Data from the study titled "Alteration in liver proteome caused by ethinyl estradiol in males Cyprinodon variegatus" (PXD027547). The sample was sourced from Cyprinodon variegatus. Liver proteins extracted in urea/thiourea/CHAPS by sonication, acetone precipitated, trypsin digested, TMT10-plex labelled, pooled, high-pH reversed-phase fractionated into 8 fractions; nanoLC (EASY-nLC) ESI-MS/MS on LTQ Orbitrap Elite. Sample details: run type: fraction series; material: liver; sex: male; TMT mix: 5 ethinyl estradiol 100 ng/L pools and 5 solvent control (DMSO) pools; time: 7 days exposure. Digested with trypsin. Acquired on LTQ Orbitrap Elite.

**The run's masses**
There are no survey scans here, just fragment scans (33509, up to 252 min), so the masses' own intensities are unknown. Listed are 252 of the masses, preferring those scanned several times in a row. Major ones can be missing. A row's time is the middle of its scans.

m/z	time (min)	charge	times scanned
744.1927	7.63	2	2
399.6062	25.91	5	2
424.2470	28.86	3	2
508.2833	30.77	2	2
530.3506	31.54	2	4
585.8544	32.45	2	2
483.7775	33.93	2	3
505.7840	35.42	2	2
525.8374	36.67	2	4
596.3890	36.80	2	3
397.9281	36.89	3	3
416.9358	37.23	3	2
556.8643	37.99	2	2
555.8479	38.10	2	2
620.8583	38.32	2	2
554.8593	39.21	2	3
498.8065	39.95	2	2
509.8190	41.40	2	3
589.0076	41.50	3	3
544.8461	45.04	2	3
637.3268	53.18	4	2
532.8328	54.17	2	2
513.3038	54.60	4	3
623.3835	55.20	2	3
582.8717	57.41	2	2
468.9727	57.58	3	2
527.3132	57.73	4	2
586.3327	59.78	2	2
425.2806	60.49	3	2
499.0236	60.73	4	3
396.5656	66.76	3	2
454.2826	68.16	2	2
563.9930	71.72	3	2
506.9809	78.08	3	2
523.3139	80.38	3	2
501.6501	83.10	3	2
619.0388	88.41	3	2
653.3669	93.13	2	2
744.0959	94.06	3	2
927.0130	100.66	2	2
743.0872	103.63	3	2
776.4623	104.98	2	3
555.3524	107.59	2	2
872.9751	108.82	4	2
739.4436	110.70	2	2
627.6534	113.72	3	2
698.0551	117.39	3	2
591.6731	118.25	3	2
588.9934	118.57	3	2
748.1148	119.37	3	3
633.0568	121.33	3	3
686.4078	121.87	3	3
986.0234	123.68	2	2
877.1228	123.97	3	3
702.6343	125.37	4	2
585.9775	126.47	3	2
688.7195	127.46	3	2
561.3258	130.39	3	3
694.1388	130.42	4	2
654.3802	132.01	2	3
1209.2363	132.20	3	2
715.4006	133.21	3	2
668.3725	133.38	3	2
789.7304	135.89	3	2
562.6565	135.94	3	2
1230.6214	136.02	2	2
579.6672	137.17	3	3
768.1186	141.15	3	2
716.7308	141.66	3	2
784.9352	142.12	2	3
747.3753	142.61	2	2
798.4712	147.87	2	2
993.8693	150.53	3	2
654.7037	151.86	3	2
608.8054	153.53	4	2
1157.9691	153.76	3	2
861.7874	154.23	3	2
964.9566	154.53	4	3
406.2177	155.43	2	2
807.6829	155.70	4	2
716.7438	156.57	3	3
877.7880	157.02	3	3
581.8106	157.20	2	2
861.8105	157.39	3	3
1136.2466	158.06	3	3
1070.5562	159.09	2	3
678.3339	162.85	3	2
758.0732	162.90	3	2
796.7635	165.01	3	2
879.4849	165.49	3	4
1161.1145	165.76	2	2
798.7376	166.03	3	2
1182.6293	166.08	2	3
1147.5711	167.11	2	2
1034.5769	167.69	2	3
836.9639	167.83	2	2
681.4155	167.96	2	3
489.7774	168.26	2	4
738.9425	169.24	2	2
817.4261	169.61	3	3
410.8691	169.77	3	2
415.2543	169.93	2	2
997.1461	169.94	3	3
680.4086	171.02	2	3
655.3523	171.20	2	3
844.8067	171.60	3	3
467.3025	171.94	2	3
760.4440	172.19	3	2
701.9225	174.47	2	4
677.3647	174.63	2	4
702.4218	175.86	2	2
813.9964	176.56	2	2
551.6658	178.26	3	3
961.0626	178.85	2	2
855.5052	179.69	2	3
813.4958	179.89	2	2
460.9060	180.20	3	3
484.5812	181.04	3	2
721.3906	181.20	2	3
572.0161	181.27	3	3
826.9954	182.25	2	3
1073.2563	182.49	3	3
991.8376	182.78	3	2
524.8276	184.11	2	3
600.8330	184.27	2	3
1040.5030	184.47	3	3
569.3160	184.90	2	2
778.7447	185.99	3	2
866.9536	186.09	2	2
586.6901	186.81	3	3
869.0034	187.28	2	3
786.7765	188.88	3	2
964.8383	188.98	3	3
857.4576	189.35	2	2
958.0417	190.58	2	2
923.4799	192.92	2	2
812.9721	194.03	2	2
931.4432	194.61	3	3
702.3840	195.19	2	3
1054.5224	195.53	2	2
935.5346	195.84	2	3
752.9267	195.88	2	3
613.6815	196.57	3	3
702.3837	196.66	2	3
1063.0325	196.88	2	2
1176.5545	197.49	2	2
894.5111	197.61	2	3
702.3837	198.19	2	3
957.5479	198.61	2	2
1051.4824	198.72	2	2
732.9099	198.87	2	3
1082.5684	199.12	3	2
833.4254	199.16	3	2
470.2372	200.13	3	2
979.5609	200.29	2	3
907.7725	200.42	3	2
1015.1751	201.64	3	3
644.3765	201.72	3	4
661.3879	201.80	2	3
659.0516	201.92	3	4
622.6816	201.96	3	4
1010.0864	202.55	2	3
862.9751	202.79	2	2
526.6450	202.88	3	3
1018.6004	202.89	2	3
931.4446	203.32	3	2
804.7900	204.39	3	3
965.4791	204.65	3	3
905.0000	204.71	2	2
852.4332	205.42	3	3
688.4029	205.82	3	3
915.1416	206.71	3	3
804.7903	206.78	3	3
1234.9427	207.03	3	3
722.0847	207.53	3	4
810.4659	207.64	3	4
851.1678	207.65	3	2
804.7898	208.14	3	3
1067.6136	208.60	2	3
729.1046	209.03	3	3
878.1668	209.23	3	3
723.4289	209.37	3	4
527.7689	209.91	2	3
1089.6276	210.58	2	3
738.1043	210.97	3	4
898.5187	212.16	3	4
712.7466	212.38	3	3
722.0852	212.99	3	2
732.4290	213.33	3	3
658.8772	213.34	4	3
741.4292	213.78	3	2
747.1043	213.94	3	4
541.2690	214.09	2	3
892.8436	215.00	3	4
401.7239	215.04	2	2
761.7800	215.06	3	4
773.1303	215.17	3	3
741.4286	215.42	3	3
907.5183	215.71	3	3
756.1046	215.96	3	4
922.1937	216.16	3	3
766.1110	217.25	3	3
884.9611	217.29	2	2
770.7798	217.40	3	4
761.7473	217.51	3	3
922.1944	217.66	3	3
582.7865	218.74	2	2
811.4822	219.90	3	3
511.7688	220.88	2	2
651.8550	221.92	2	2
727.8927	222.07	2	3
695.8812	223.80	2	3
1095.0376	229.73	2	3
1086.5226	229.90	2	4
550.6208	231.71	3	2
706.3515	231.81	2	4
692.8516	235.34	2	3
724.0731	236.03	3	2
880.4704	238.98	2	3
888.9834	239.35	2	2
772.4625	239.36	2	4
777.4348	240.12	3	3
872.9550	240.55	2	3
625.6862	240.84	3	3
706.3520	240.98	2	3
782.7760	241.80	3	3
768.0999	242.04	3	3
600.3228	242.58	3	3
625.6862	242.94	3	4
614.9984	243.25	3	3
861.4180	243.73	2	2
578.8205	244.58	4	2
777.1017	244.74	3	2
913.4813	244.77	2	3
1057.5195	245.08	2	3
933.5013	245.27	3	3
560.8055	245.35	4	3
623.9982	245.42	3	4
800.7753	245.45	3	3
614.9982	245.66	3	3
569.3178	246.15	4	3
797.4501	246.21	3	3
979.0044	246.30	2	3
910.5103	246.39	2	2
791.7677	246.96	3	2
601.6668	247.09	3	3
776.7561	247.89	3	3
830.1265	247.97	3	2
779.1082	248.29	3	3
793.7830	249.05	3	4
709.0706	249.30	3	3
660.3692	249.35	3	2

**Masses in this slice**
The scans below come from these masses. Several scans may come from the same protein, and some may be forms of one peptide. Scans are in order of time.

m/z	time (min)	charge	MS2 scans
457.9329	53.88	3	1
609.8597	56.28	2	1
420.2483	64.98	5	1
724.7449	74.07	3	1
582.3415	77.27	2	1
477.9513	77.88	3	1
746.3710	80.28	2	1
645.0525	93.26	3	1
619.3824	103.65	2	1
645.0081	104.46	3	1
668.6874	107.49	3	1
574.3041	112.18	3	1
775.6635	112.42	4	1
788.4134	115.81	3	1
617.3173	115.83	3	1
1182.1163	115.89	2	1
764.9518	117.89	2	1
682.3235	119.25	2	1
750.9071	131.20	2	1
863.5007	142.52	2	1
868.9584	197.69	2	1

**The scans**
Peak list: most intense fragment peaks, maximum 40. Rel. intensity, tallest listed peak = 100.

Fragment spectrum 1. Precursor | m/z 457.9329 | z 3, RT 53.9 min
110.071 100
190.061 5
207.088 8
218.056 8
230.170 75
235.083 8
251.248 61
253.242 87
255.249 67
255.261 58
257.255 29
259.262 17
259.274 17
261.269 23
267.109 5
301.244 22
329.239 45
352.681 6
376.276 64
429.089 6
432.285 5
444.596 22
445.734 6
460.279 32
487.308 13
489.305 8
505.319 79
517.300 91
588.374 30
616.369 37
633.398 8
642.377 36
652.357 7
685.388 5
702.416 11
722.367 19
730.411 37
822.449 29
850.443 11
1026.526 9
Peaks accounted for: 110.071 is Imm-H; 230.170 is whole tag; 267.109 is internal HE; 301.244 is a_1; 329.239 is b_1; 376.276 is y_1; 432.285 is a_2; 460.279 is b_2; 487.308 is y_2-18; 489.305 is a_3; 505.319 is y_2; 517.300 is b_3; 588.374 is a_4; 616.369 is b_4; 642.377 is y_3; 702.416 is a_5; 730.411 is b_5; 850.443 is b_6-17; 1026.526 is y_7-17
Putative peptide: (+229.16)-VMGVNHEK(+229.16)
ID confidence: confident, 99%
From: Glyceraldehyde-3-phosphate dehydrogenase (A0A3Q2G876)

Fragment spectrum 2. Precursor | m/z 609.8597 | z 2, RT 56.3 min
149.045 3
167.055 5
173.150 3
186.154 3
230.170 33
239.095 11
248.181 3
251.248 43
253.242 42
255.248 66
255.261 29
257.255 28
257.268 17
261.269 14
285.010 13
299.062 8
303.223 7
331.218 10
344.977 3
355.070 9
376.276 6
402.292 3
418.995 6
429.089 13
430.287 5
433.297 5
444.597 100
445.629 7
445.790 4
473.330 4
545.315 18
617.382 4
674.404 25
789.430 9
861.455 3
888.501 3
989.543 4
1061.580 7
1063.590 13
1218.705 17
Peaks accounted for: 230.170 is whole tag; 303.223 is a_1; 331.218 is b_1; 376.276 is y_1; 402.292 is a_2; 430.287 is b_2; 433.297 is y_2; 545.315 is b_3; 617.382 is y_4; 674.404 is y_5; 789.430 is y_6; 888.501 is y_7; 1218.705 is prec
Putative peptide: (+229.16)-TVDGPSGK(+229.16)
ID confidence: confident, 99%
From: Glyceraldehyde-3-phosphate dehydrogenase (A0A3Q2G876)

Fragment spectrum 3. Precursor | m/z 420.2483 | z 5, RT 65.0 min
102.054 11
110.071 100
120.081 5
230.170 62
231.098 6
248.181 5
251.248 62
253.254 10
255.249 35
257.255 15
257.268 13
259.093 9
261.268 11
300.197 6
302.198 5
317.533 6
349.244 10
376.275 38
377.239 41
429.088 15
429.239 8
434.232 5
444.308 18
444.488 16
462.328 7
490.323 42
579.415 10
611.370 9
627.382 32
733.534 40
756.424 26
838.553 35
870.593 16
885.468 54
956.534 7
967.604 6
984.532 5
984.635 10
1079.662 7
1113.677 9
Peaks accounted for: 102.054 is Imm-E; 110.071 is Imm-H; 120.081 is Imm-F; 230.170 is whole tag; 231.098 is internal EE-28; 259.093 is internal EE; 349.244 is a_1; 376.275 is y_1; 377.239 is b_1; 434.232 is b_5-18(2+); 462.328 is a_2; 490.323 is b_2; 627.382 is b_3; 733.534 is y_2; 756.424 is b_4; 870.593 is y_3; 885.468 is b_5; 956.534 is a_6; 967.604 is y_4-17; 984.532 is b_6; 984.635 is y_4; 1113.677 is y_5
Putative peptide: (+229.16)-FLHEEVENHK(+229.16)K(+229.16)
ID confidence: confident, 99%
From: Cytochrome P450, family 2, subfamily N, polypeptide 13 (A0A3Q2DN33)

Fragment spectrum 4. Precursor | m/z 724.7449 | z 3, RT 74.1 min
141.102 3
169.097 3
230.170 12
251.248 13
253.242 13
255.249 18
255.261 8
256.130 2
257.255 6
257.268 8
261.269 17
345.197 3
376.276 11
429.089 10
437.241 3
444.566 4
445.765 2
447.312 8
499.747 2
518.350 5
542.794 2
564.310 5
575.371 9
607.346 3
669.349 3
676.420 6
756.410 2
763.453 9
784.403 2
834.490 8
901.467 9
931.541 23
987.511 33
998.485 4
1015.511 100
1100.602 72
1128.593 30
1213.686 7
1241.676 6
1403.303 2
Peaks accounted for: 141.102 is internal PA-28; 169.097 is internal PA; 230.170 is whole tag; 256.130 is internal PAS; 345.197 is b_1; 376.276 is y_1; 447.312 is y_2; 499.747 is b_8-17(2+); 518.350 is y_3; 575.371 is y_4; 669.349 is b_5-17; 676.420 is y_5; 763.453 is y_6; 834.490 is y_7; 901.467 is b_7; 931.541 is y_8; 987.511 is a_8; 998.485 is b_8-17; 1015.511 is b_8; 1100.602 is a_9; 1128.593 is b_9; 1213.686 is a_10; 1241.676 is b_10
Putative peptide: (+229.16)-DGRGASQNIIPASTGAAK(+229.16)
ID confidence: confident, 99%
From: Glyceraldehyde-3-phosphate dehydrogenase (A0A3Q2G876)

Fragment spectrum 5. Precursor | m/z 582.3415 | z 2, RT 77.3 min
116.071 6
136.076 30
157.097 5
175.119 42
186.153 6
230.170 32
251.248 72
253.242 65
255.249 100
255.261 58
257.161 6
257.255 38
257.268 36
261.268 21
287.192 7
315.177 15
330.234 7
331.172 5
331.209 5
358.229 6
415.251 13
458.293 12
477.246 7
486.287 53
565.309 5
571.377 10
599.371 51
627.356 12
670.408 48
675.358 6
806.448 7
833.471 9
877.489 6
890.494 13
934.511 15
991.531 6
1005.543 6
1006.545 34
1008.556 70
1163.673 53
Peaks accounted for: 136.076 is Imm-Y; 175.119 is y_1; 230.170 is whole tag; 257.161 is y_2-17; 287.192 is b_1; 330.234 is a_2; 331.209 is y_3; 358.229 is b_2; 415.251 is b_3; 458.293 is a_4; 477.246 is y_4-17; 486.287 is b_4; 565.309 is y_5; 571.377 is a_5; 599.371 is b_5; 670.408 is b_6; 806.448 is y_8; 833.471 is b_7; 877.489 is y_9; 890.494 is b_8; 1163.673 is prec
Putative peptide: (+229.16)-GAGALAYGVR
ID confidence: confident, 99%
From: Prohibitin (A0A3Q2CXV3)

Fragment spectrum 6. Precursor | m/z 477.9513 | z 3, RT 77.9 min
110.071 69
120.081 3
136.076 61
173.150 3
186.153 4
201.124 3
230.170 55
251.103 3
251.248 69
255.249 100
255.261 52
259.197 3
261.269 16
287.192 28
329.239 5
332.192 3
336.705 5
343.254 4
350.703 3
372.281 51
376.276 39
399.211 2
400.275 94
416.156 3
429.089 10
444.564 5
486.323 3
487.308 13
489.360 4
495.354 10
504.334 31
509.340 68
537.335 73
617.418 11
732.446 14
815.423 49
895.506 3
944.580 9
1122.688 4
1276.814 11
Peaks accounted for: 110.071 is Imm-H; 136.076 is Imm-Y; 230.170 is whole tag; 259.197 is a_1; 287.192 is b_1; 350.703 is b_4(2+); 372.281 is a_2; 376.276 is y_1; 399.211 is b_5-18(2+); 400.275 is b_2; 416.156 is internal HYD; 486.323 is y_2-18; 487.308 is y_2-17; 504.334 is y_2; 509.340 is a_3; 537.335 is b_3; 617.418 is y_3; 732.446 is y_4; 815.423 is b_5; 895.506 is y_5
Putative peptide: (+229.16)-GLHYDIQK(+229.16)
ID confidence: confident, 99%
From: 5'-nucleotidase domain containing 2 (A0A3Q2DHY9)

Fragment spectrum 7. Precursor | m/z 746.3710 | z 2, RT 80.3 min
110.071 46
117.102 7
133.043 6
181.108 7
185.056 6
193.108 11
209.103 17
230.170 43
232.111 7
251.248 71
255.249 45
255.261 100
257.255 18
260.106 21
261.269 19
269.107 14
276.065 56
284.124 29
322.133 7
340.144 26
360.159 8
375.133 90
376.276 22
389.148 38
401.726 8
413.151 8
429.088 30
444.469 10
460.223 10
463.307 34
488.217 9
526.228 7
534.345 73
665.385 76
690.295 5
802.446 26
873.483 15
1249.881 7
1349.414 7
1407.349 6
Peaks accounted for: 110.071 is Imm-H; 133.043 is Imm-C(cam); 181.108 is internal AH-28; 209.103 is internal AH; 230.170 is whole tag; 232.111 is a_2; 260.106 is b_2; 269.107 is internal HM; 276.065 is internal C(+57.02)D; 340.144 is internal MAH; 360.159 is internal DLM; 375.133 is b_3; 376.276 is y_1; 389.148 is internal C(+57.02)DL; 401.726 is y_5(2+); 460.223 is a_4; 463.307 is y_2; 488.217 is b_4; 534.345 is y_3; 665.385 is y_4; 690.295 is b_6; 802.446 is y_5; 873.483 is y_6
Putative peptide: VC(+57.02)DLMAHMASK(+229.16)
ID confidence: confident, 99%
From: Glyceraldehyde-3-phosphate dehydrogenase (A0A3Q2G876)

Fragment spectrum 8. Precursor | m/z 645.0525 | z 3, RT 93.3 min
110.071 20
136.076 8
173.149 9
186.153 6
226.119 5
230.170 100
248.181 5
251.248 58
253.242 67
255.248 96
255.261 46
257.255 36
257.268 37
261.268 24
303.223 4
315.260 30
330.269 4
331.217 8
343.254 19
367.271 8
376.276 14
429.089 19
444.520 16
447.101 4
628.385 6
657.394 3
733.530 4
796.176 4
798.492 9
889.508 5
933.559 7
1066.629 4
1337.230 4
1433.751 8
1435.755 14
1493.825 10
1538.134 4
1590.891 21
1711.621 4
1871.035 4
Peaks accounted for: 230.170 is whole tag; 315.260 is a_1; 343.254 is b_1; 367.271 is y_2(2+); 376.276 is y_1; 733.530 is y_2; 1066.629 is y_5; 1493.825 is y_9; 1590.891 is y_10
Putative peptide: (+229.16)-IPQEGIMSDK(+229.16)K(+229.16)
ID confidence: possible, 60%
From: Dynein light chain (A0A3Q2DUQ0), if the peptide is right

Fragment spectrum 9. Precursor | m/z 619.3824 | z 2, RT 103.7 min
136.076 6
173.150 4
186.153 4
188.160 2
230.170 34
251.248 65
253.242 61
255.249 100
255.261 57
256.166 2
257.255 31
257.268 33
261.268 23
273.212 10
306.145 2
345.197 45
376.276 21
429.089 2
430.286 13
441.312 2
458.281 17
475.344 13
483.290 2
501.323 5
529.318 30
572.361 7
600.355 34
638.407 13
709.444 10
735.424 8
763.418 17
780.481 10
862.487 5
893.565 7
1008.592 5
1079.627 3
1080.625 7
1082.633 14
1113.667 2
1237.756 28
Peaks accounted for: 136.076 is Imm-Y; 230.170 is whole tag; 256.166 is internal IAA; 306.145 is internal AAY; 345.197 is b_1; 376.276 is y_1; 430.286 is a_2; 458.281 is b_2; 475.344 is y_2; 501.323 is a_3; 529.318 is b_3; 572.361 is a_4; 600.355 is b_4; 638.407 is y_3; 709.444 is y_4; 735.424 is a_5; 763.418 is b_5; 780.481 is y_5; 862.487 is b_6; 893.565 is y_6; 1237.756 is prec
Putative peptide: (+229.16)-DIAAYVK(+229.16)
ID confidence: confident, 99%
From: Dynein light chain (A0A3Q2DUQ0)

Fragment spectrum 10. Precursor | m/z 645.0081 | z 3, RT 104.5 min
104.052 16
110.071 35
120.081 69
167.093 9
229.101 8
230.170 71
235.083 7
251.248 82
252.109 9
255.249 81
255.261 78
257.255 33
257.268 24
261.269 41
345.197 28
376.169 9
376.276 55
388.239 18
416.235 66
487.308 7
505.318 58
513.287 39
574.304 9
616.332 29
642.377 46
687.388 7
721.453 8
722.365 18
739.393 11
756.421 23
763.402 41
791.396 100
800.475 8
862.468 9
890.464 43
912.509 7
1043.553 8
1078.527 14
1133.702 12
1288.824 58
Compared with scan 1, the neutral mass is about 561.23 Da heavier. The peaks in common include scan 1's y_1, y_2 and y_3. Moved by the same mass: that scan's b_1 to 890.464 (b_6 here), b_3 to 1078.527 (b_8 here).
Peaks accounted for: 104.052 is Imm-M; 110.071 is Imm-H; 120.081 is Imm-F; 229.101 is internal PM; 230.170 is whole tag; 252.109 is internal NH; 345.197 is b_1; 376.169 is internal PMF; 376.276 is y_1; 388.239 is a_2; 416.235 is b_2; 487.308 is y_2-18; 505.318 is y_2; 513.287 is b_3; 642.377 is y_3; 739.393 is y_4-17; 756.421 is y_4; 763.402 is a_5; 791.396 is b_5; 862.468 is a_6; 890.464 is b_6; 912.509 is y_6; 1043.553 is y_7; 1078.527 is b_8
Putative peptide: (+229.16)-DAPMFVMGVNHEK(+229.16)
ID confidence: confident, 99%
From: Glyceraldehyde-3-phosphate dehydrogenase (A0A3Q2G876)

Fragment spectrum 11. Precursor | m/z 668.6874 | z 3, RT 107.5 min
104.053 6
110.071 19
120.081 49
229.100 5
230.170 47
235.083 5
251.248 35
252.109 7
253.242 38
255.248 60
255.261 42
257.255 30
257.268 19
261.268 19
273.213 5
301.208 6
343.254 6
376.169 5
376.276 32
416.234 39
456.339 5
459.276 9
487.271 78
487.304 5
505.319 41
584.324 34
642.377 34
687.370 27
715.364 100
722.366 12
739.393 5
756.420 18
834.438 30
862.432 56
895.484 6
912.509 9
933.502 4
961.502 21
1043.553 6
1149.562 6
Relative to scan 10, the neutral mass is about 71.04 Da heavier. Recurring here: scan 10's y_1, y_2, y_3, y_4, y_6 and y_7. Moved by the same mass: scan 10's b_1 to 416.234 (b_2 here), b_2 to 487.271 (b_3 here), b_3 to 584.324 (b_4 here), b_5 to 862.432 (b_6 here), b_6 to 961.502 (b_7 here).
Peaks accounted for: 104.053 is Imm-M; 110.071 is Imm-H; 120.081 is Imm-F; 229.100 is internal PM; 230.170 is whole tag; 252.109 is internal NH; 273.213 is a_1; 301.208 is b_1; 376.169 is internal PMF; 376.276 is y_1; 416.234 is b_2; 459.276 is a_3; 487.271 is b_3; 487.304 is y_2-18; 505.319 is y_2; 584.324 is b_4; 642.377 is y_3; 687.370 is a_5; 715.364 is b_5; 739.393 is y_4-17; 756.420 is y_4; 834.438 is a_6; 862.432 is b_6; 895.484 is y_6-17; 912.509 is y_6; 933.502 is a_7; 961.502 is b_7; 1043.553 is y_7; 1149.562 is b_9
Putative peptide: (+229.16)-ADAPMFVMGVNHEK(+229.16)
ID confidence: confident, 99%
From: Glyceraldehyde-3-phosphate dehydrogenase (A0A3Q2G876)

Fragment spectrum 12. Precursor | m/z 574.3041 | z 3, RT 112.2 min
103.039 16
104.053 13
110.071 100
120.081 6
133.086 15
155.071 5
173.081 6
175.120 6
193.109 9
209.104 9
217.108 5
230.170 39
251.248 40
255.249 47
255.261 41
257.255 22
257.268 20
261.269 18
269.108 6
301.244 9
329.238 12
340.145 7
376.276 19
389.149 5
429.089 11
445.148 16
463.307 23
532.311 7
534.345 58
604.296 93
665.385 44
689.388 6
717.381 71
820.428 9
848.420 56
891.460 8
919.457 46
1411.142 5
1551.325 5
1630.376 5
Against scan 7, this peptide measures about 229.16 Da heavier. Shared peaks include that scan's y_1, y_2, y_3 and y_4. Shifted by that mass: scan 7's b_3 to 604.296, b_4 to 717.381, b_6 to 919.457.
Peaks accounted for: 104.053 is Imm-M; 110.071 is Imm-H; 209.104 is internal AH; 230.170 is whole tag; 269.108 is internal HM; 301.244 is a_1; 329.238 is b_1; 340.145 is internal MAH; 376.276 is y_1; 389.149 is internal C(+57.02)DL; 463.307 is y_2; 534.345 is y_3; 604.296 is b_3; 665.385 is y_4; 689.388 is a_4; 717.381 is b_4; 820.428 is a_5; 848.420 is b_5; 891.460 is a_6; 919.457 is b_6
Putative peptide: (+229.16)-VC(+57.02)DLMAHMASK(+229.16)
ID confidence: confident, 99%
From: Glyceraldehyde-3-phosphate dehydrogenase (A0A3Q2G876)

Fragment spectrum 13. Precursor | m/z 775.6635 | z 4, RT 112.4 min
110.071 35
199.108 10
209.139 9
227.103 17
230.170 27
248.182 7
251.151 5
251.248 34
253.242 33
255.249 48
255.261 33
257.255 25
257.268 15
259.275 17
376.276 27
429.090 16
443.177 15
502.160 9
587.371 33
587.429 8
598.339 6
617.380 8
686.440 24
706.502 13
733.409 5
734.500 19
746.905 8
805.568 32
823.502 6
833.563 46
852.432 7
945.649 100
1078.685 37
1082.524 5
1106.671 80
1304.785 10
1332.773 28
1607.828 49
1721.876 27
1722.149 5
Peaks accounted for: 110.071 is Imm-H; 199.108 is internal PE-28; 227.103 is internal PE; 230.170 is whole tag; 251.151 is internal LH; 376.276 is y_1; 443.177 is internal PETD; 502.160 is internal PEC(+57.02)D; 587.371 is y_3; 587.429 is b_1; 686.440 is y_4; 706.502 is a_2; 734.500 is b_2; 746.905 is b_8(2+); 805.568 is a_3; 823.502 is y_5; 833.563 is b_3; 852.432 is b_10-18(2+); 1078.685 is a_5; 1082.524 is b_14(2+); 1106.671 is b_5; 1304.785 is a_7; 1332.773 is b_7; 1607.828 is b_9; 1721.876 is b_10
Putative peptide: (+229.16)-K(+229.16)FVLC(+57.02)PEC(+57.02)DNPETDLHVNPK(+229.16)
ID confidence: confident, 99%
From: Eukaryotic translation initiation factor 5 (A0A3Q2DBN1)

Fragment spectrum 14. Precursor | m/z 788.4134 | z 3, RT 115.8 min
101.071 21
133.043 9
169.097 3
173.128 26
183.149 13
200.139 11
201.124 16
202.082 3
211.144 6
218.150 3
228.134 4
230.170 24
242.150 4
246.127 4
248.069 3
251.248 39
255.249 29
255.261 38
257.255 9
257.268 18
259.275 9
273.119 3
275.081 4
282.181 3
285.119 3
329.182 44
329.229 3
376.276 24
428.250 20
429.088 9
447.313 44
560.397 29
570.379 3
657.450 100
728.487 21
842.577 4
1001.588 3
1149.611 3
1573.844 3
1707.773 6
Peaks accounted for: 101.071 is Imm-Q; 133.043 is Imm-C(cam); 169.097 is internal AP; 173.128 is a_2; 183.149 is internal PL-28; 200.139 is internal QV-28; 201.124 is b_2; 202.082 is internal SN; 211.144 is internal PL; 228.134 is internal QV; 230.170 is whole tag; 242.150 is internal LQ; 248.069 is internal SC(+57.02); 273.119 is internal SNA; 275.081 is internal NC(+57.02); 282.181 is internal LAP; 329.182 is b_3; 329.229 is y_4(2+); 376.276 is y_1; 428.250 is b_4; 447.313 is y_2; 560.397 is y_3; 657.450 is y_4; 728.487 is y_5
Putative peptide: SLQVVSNASC(+57.02)TTNC(+57.02)LAPLAK(+229.16)
ID confidence: probable, 90%
From: Glyceraldehyde-3-phosphate dehydrogenase (A0A3Q2G876)

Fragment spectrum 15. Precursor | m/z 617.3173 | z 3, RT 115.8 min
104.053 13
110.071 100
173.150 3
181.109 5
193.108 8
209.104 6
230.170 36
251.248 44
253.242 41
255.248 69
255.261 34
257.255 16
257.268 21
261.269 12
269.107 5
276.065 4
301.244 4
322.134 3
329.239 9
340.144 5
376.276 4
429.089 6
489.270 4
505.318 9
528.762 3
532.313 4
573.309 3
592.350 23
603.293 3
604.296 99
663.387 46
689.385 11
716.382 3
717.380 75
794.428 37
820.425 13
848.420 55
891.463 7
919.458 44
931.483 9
Compared with scan 12, this peptide measures about 129.04 Da heavier. Recurring here: scan 12's b_1, b_3, b_4, b_5 and b_6. Moved by the same mass: that scan's y_1 to 505.318 (y_2 here), y_2 to 592.350 (y_3 here), y_3 to 663.387 (y_4 here), y_4 to 794.428 (y_5 here).
Peaks accounted for: 104.053 is Imm-M; 110.071 is Imm-H; 181.109 is internal AH-28; 209.104 is internal AH; 230.170 is whole tag; 269.107 is internal HM; 276.065 is internal C(+57.02)D; 301.244 is a_1; 329.239 is b_1; 340.144 is internal MAH; 489.270 is b_2; 505.318 is y_2; 528.762 is b_7(2+); 592.350 is y_3; 604.296 is b_3; 663.387 is y_4; 689.385 is a_4; 717.380 is b_4; 794.428 is y_5; 820.425 is a_5; 848.420 is b_5; 891.463 is a_6; 919.458 is b_6; 931.483 is y_6
Putative peptide: (+229.16)-VC(+57.02)DLMAHMASK(+229.16)E
ID confidence: confident, 99%
From: Glyceraldehyde-3-phosphate dehydrogenase (A0A3Q2G876)

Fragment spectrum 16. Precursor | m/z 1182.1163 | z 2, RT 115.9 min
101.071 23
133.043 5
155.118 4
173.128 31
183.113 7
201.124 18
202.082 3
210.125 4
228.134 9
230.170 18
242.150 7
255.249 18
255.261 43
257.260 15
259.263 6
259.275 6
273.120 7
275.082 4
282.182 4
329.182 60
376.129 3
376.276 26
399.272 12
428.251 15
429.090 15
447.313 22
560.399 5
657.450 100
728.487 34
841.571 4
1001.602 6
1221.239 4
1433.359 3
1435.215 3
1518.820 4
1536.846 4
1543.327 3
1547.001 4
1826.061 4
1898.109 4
The same neutral mass as scan 14, in a different charge state and at about the same time. The peaks in common include scan 14's b_2, b_3, b_4, y_1, y_2, y_3, y_4 and y_5.
Peaks accounted for: 101.071 is Imm-Q; 133.043 is Imm-C(cam); 173.128 is a_2; 183.113 is b_2-18; 201.124 is b_2; 202.082 is internal SN; 228.134 is internal QV; 230.170 is whole tag; 242.150 is internal LQ; 273.120 is internal SNA; 275.082 is internal NC(+57.02); 282.182 is internal LAP; 329.182 is b_3; 376.129 is internal TNC(+57.02); 376.276 is y_1; 428.251 is b_4; 447.313 is y_2; 560.399 is y_3; 657.450 is y_4; 728.487 is y_5; 841.571 is y_6; 1001.602 is y_7
Putative peptide: SLQVVSNASC(+57.02)TTNC(+57.02)LAPLAK(+229.16)
ID confidence: confident, 99%
From: Glyceraldehyde-3-phosphate dehydrogenase (A0A3Q2G876)

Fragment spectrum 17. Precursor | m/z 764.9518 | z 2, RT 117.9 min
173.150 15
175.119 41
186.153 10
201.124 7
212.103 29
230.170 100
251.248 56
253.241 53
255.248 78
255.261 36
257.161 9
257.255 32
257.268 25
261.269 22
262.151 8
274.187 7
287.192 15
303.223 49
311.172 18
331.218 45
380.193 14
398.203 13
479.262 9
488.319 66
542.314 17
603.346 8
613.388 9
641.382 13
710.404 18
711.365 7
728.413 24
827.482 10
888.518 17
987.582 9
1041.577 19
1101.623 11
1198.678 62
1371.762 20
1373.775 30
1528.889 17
Peaks accounted for: 175.119 is y_1; 201.124 is internal TV; 212.103 is internal PN; 230.170 is whole tag; 257.161 is y_2-17; 274.187 is y_2; 303.223 is a_1; 311.172 is internal PNV; 331.218 is b_1; 398.203 is internal PNVS; 488.319 is y_4; 542.314 is b_3; 603.346 is y_5; 613.388 is a_4; 641.382 is b_4; 710.404 is b_5-18; 728.413 is b_5; 827.482 is b_6; 888.518 is y_8; 987.582 is y_9; 1041.577 is b_8; 1101.623 is y_10; 1198.678 is y_11; 1528.889 is prec
Putative peptide: (+229.16)-TPNVSVVDLTVR
ID confidence: confident, 99%
From: Glyceraldehyde-3-phosphate dehydrogenase (A0A3Q2G876)

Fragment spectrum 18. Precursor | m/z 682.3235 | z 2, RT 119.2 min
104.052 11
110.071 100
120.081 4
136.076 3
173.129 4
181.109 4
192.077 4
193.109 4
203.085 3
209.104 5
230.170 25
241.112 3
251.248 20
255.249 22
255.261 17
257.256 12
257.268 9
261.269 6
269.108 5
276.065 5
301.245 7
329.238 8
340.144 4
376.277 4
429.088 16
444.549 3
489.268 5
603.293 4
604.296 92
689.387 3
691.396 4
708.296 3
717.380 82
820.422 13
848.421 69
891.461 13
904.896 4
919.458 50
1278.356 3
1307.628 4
Against scan 12, this peptide measures about 357.26 Da lighter. The peaks in common include scan 12's b_1, b_3, b_4, b_5 and b_6.
Peaks accounted for: 104.052 is Imm-M; 110.071 is Imm-H; 181.109 is internal AH-28; 203.085 is internal MA; 209.104 is internal AH; 230.170 is whole tag; 241.112 is internal HM-28; 269.108 is internal HM; 276.065 is internal C(+57.02)D; 301.245 is a_1; 329.238 is b_1; 340.144 is internal MAH; 489.268 is b_2; 604.296 is b_3; 689.387 is a_4; 717.380 is b_4; 820.422 is a_5; 848.421 is b_5; 891.461 is a_6; 919.458 is b_6
Putative peptide: (+229.16)-VC(+57.02)DLMAHMAS
ID confidence: confident, 98%
From: Glyceraldehyde-3-phosphate dehydrogenase (A0A3Q2G876)

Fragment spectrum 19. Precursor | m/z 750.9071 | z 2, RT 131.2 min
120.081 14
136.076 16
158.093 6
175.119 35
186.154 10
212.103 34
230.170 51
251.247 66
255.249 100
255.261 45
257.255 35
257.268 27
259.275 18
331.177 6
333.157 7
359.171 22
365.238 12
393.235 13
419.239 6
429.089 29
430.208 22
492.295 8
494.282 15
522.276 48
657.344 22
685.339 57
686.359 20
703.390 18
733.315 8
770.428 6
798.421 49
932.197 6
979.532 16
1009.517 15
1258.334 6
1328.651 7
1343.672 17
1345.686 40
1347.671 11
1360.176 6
Peaks accounted for: 120.081 is Imm-F; 136.076 is Imm-Y; 158.093 is y_1-17; 175.119 is y_1; 230.170 is whole tag; 333.157 is internal NFA; 359.171 is internal PNF; 365.238 is a_1; 393.235 is b_1; 430.208 is internal PNFA; 492.295 is y_4; 494.282 is a_2; 522.276 is b_2; 657.344 is a_3; 685.339 is b_3; 686.359 is y_6-17; 703.390 is y_6; 770.428 is a_4; 798.421 is b_4; 979.532 is y_8; 1009.517 is b_6
Putative peptide: (+229.16)-YEYIPNFAVR
ID confidence: confident, 99%
From: 5'-nucleotidase domain containing 2 (A0A3Q2DHY9)

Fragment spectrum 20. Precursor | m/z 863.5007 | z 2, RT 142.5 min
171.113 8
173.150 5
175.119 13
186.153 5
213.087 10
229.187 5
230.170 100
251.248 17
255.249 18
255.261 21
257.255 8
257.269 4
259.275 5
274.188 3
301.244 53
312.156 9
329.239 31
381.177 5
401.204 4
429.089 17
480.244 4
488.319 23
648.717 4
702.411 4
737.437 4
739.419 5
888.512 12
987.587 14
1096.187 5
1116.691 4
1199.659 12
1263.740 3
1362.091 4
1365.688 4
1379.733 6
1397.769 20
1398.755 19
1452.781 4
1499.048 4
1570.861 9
Compared with scan 17, this peptide measures about 197.10 Da heavier. The peaks in common include that scan's y_1, y_2, y_4, y_8 and y_9. Moved by the same mass: that scan's b_3 to 739.419 (b_5 here).
Peaks accounted for: 175.119 is y_1; 230.170 is whole tag; 274.188 is y_2; 301.244 is a_1; 312.156 is internal PN(+0.98)V; 329.239 is b_1; 401.204 is internal N(+0.98)VSV; 488.319 is y_4; 702.411 is y_6; 739.419 is b_5; 888.512 is y_8; 987.587 is y_9; 1199.659 is y_11; 1379.733 is y_13-18; 1397.769 is y_13
Putative peptide: (+229.16)-VPTPN(+0.98)VSVVDLTVR
ID confidence: confident, 98%
From: Glyceraldehyde-3-phosphate dehydrogenase (A0A3Q2G876)

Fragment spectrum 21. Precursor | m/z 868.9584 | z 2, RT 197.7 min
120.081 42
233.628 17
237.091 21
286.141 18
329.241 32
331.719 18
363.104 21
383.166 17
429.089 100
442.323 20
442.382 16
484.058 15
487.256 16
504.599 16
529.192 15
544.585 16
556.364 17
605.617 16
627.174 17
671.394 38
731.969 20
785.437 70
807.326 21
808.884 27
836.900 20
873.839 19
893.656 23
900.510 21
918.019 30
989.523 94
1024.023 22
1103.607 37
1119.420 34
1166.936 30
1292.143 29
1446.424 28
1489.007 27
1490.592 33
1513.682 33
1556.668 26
Peaks accounted for: 120.081 is Imm-F; 237.091 is y_2; 286.141 is internal VEG; 329.241 is b_1; 442.323 is b_2; 556.364 is b_3; 671.394 is b_4; 785.437 is b_5; 989.523 is b_7
Putative peptide: (+229.16)-VINDNFGIVEGLMS
ID confidence: confident, 99%
From: Glyceraldehyde-3-phosphate dehydrogenase (A0A3Q2G876)

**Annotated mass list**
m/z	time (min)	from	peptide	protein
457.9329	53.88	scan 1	(+229.16)-VMGVNHEK(+229.16)	Glyceraldehyde-3-phosphate dehydrogenase (A0A3Q2G876)
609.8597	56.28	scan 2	(+229.16)-TVDGPSGK(+229.16)	Glyceraldehyde-3-phosphate dehydrogenase (A0A3Q2G876)
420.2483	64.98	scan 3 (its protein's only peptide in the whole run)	(+229.16)-FLHEEVENHK(+229.16)K(+229.16)	Cytochrome P450, family 2, subfamily N, polypeptide 13 (A0A3Q2DN33) (rests on one peptide)
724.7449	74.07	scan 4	(+229.16)-DGRGASQNIIPASTGAAK(+229.16)	Glyceraldehyde-3-phosphate dehydrogenase (A0A3Q2G876)
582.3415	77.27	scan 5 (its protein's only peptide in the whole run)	(+229.16)-GAGALAYGVR	Prohibitin (A0A3Q2CXV3) (rests on one peptide)
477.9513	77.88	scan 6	(+229.16)-GLHYDIQK(+229.16)	5'-nucleotidase domain containing 2 (A0A3Q2DHY9)
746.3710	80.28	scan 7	VC(+57.02)DLMAHMASK(+229.16)	Glyceraldehyde-3-phosphate dehydrogenase (A0A3Q2G876)
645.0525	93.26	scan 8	(+229.16)-IPQEGIMSDK(+229.16)K(+229.16) (uncertain)	Dynein light chain (A0A3Q2DUQ0), if the peptide is right
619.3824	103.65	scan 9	(+229.16)-DIAAYVK(+229.16)	Dynein light chain (A0A3Q2DUQ0)
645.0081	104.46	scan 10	(+229.16)-DAPMFVMGVNHEK(+229.16)	Glyceraldehyde-3-phosphate dehydrogenase (A0A3Q2G876)
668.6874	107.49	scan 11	(+229.16)-ADAPMFVMGVNHEK(+229.16)	Glyceraldehyde-3-phosphate dehydrogenase (A0A3Q2G876)
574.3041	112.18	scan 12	(+229.16)-VC(+57.02)DLMAHMASK(+229.16)	Glyceraldehyde-3-phosphate dehydrogenase (A0A3Q2G876)
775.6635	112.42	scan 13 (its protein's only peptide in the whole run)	(+229.16)-K(+229.16)FVLC(+57.02)PEC(+57.02)DNPETDLHVNPK(+229.16)	Eukaryotic translation initiation factor 5 (A0A3Q2DBN1) (rests on one peptide)
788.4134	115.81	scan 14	SLQVVSNASC(+57.02)TTNC(+57.02)LAPLAK(+229.16)	Glyceraldehyde-3-phosphate dehydrogenase (A0A3Q2G876)
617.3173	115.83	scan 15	(+229.16)-VC(+57.02)DLMAHMASK(+229.16)E	Glyceraldehyde-3-phosphate dehydrogenase (A0A3Q2G876)
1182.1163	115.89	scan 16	SLQVVSNASC(+57.02)TTNC(+57.02)LAPLAK(+229.16)	Glyceraldehyde-3-phosphate dehydrogenase (A0A3Q2G876)
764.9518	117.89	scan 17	(+229.16)-TPNVSVVDLTVR	Glyceraldehyde-3-phosphate dehydrogenase (A0A3Q2G876)
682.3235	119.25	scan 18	(+229.16)-VC(+57.02)DLMAHMAS	Glyceraldehyde-3-phosphate dehydrogenase (A0A3Q2G876)
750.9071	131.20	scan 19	(+229.16)-YEYIPNFAVR	5'-nucleotidase domain containing 2 (A0A3Q2DHY9)
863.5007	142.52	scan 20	(+229.16)-VPTPN(+0.98)VSVVDLTVR	Glyceraldehyde-3-phosphate dehydrogenase (A0A3Q2G876)
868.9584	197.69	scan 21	(+229.16)-VINDNFGIVEGLMS	Glyceraldehyde-3-phosphate dehydrogenase (A0A3Q2G876)

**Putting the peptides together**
- Scans 1, 2, 4, 7, 10, 11, 12, 14, 15, 16, 17, 18, 20 and 21: 12 peptides of Glyceraldehyde-3-phosphate dehydrogenase (A0A3Q2G876). These scans cover residues 124-137, 141-174, 185-192, 196-213, 233-246 and 322-333 of its 333 residues.
- Scans 6 and 19: 2 peptides of 5'-nucleotidase domain containing 2 (A0A3Q2DHY9). These scans cover residues 194-211 of its 604 residues.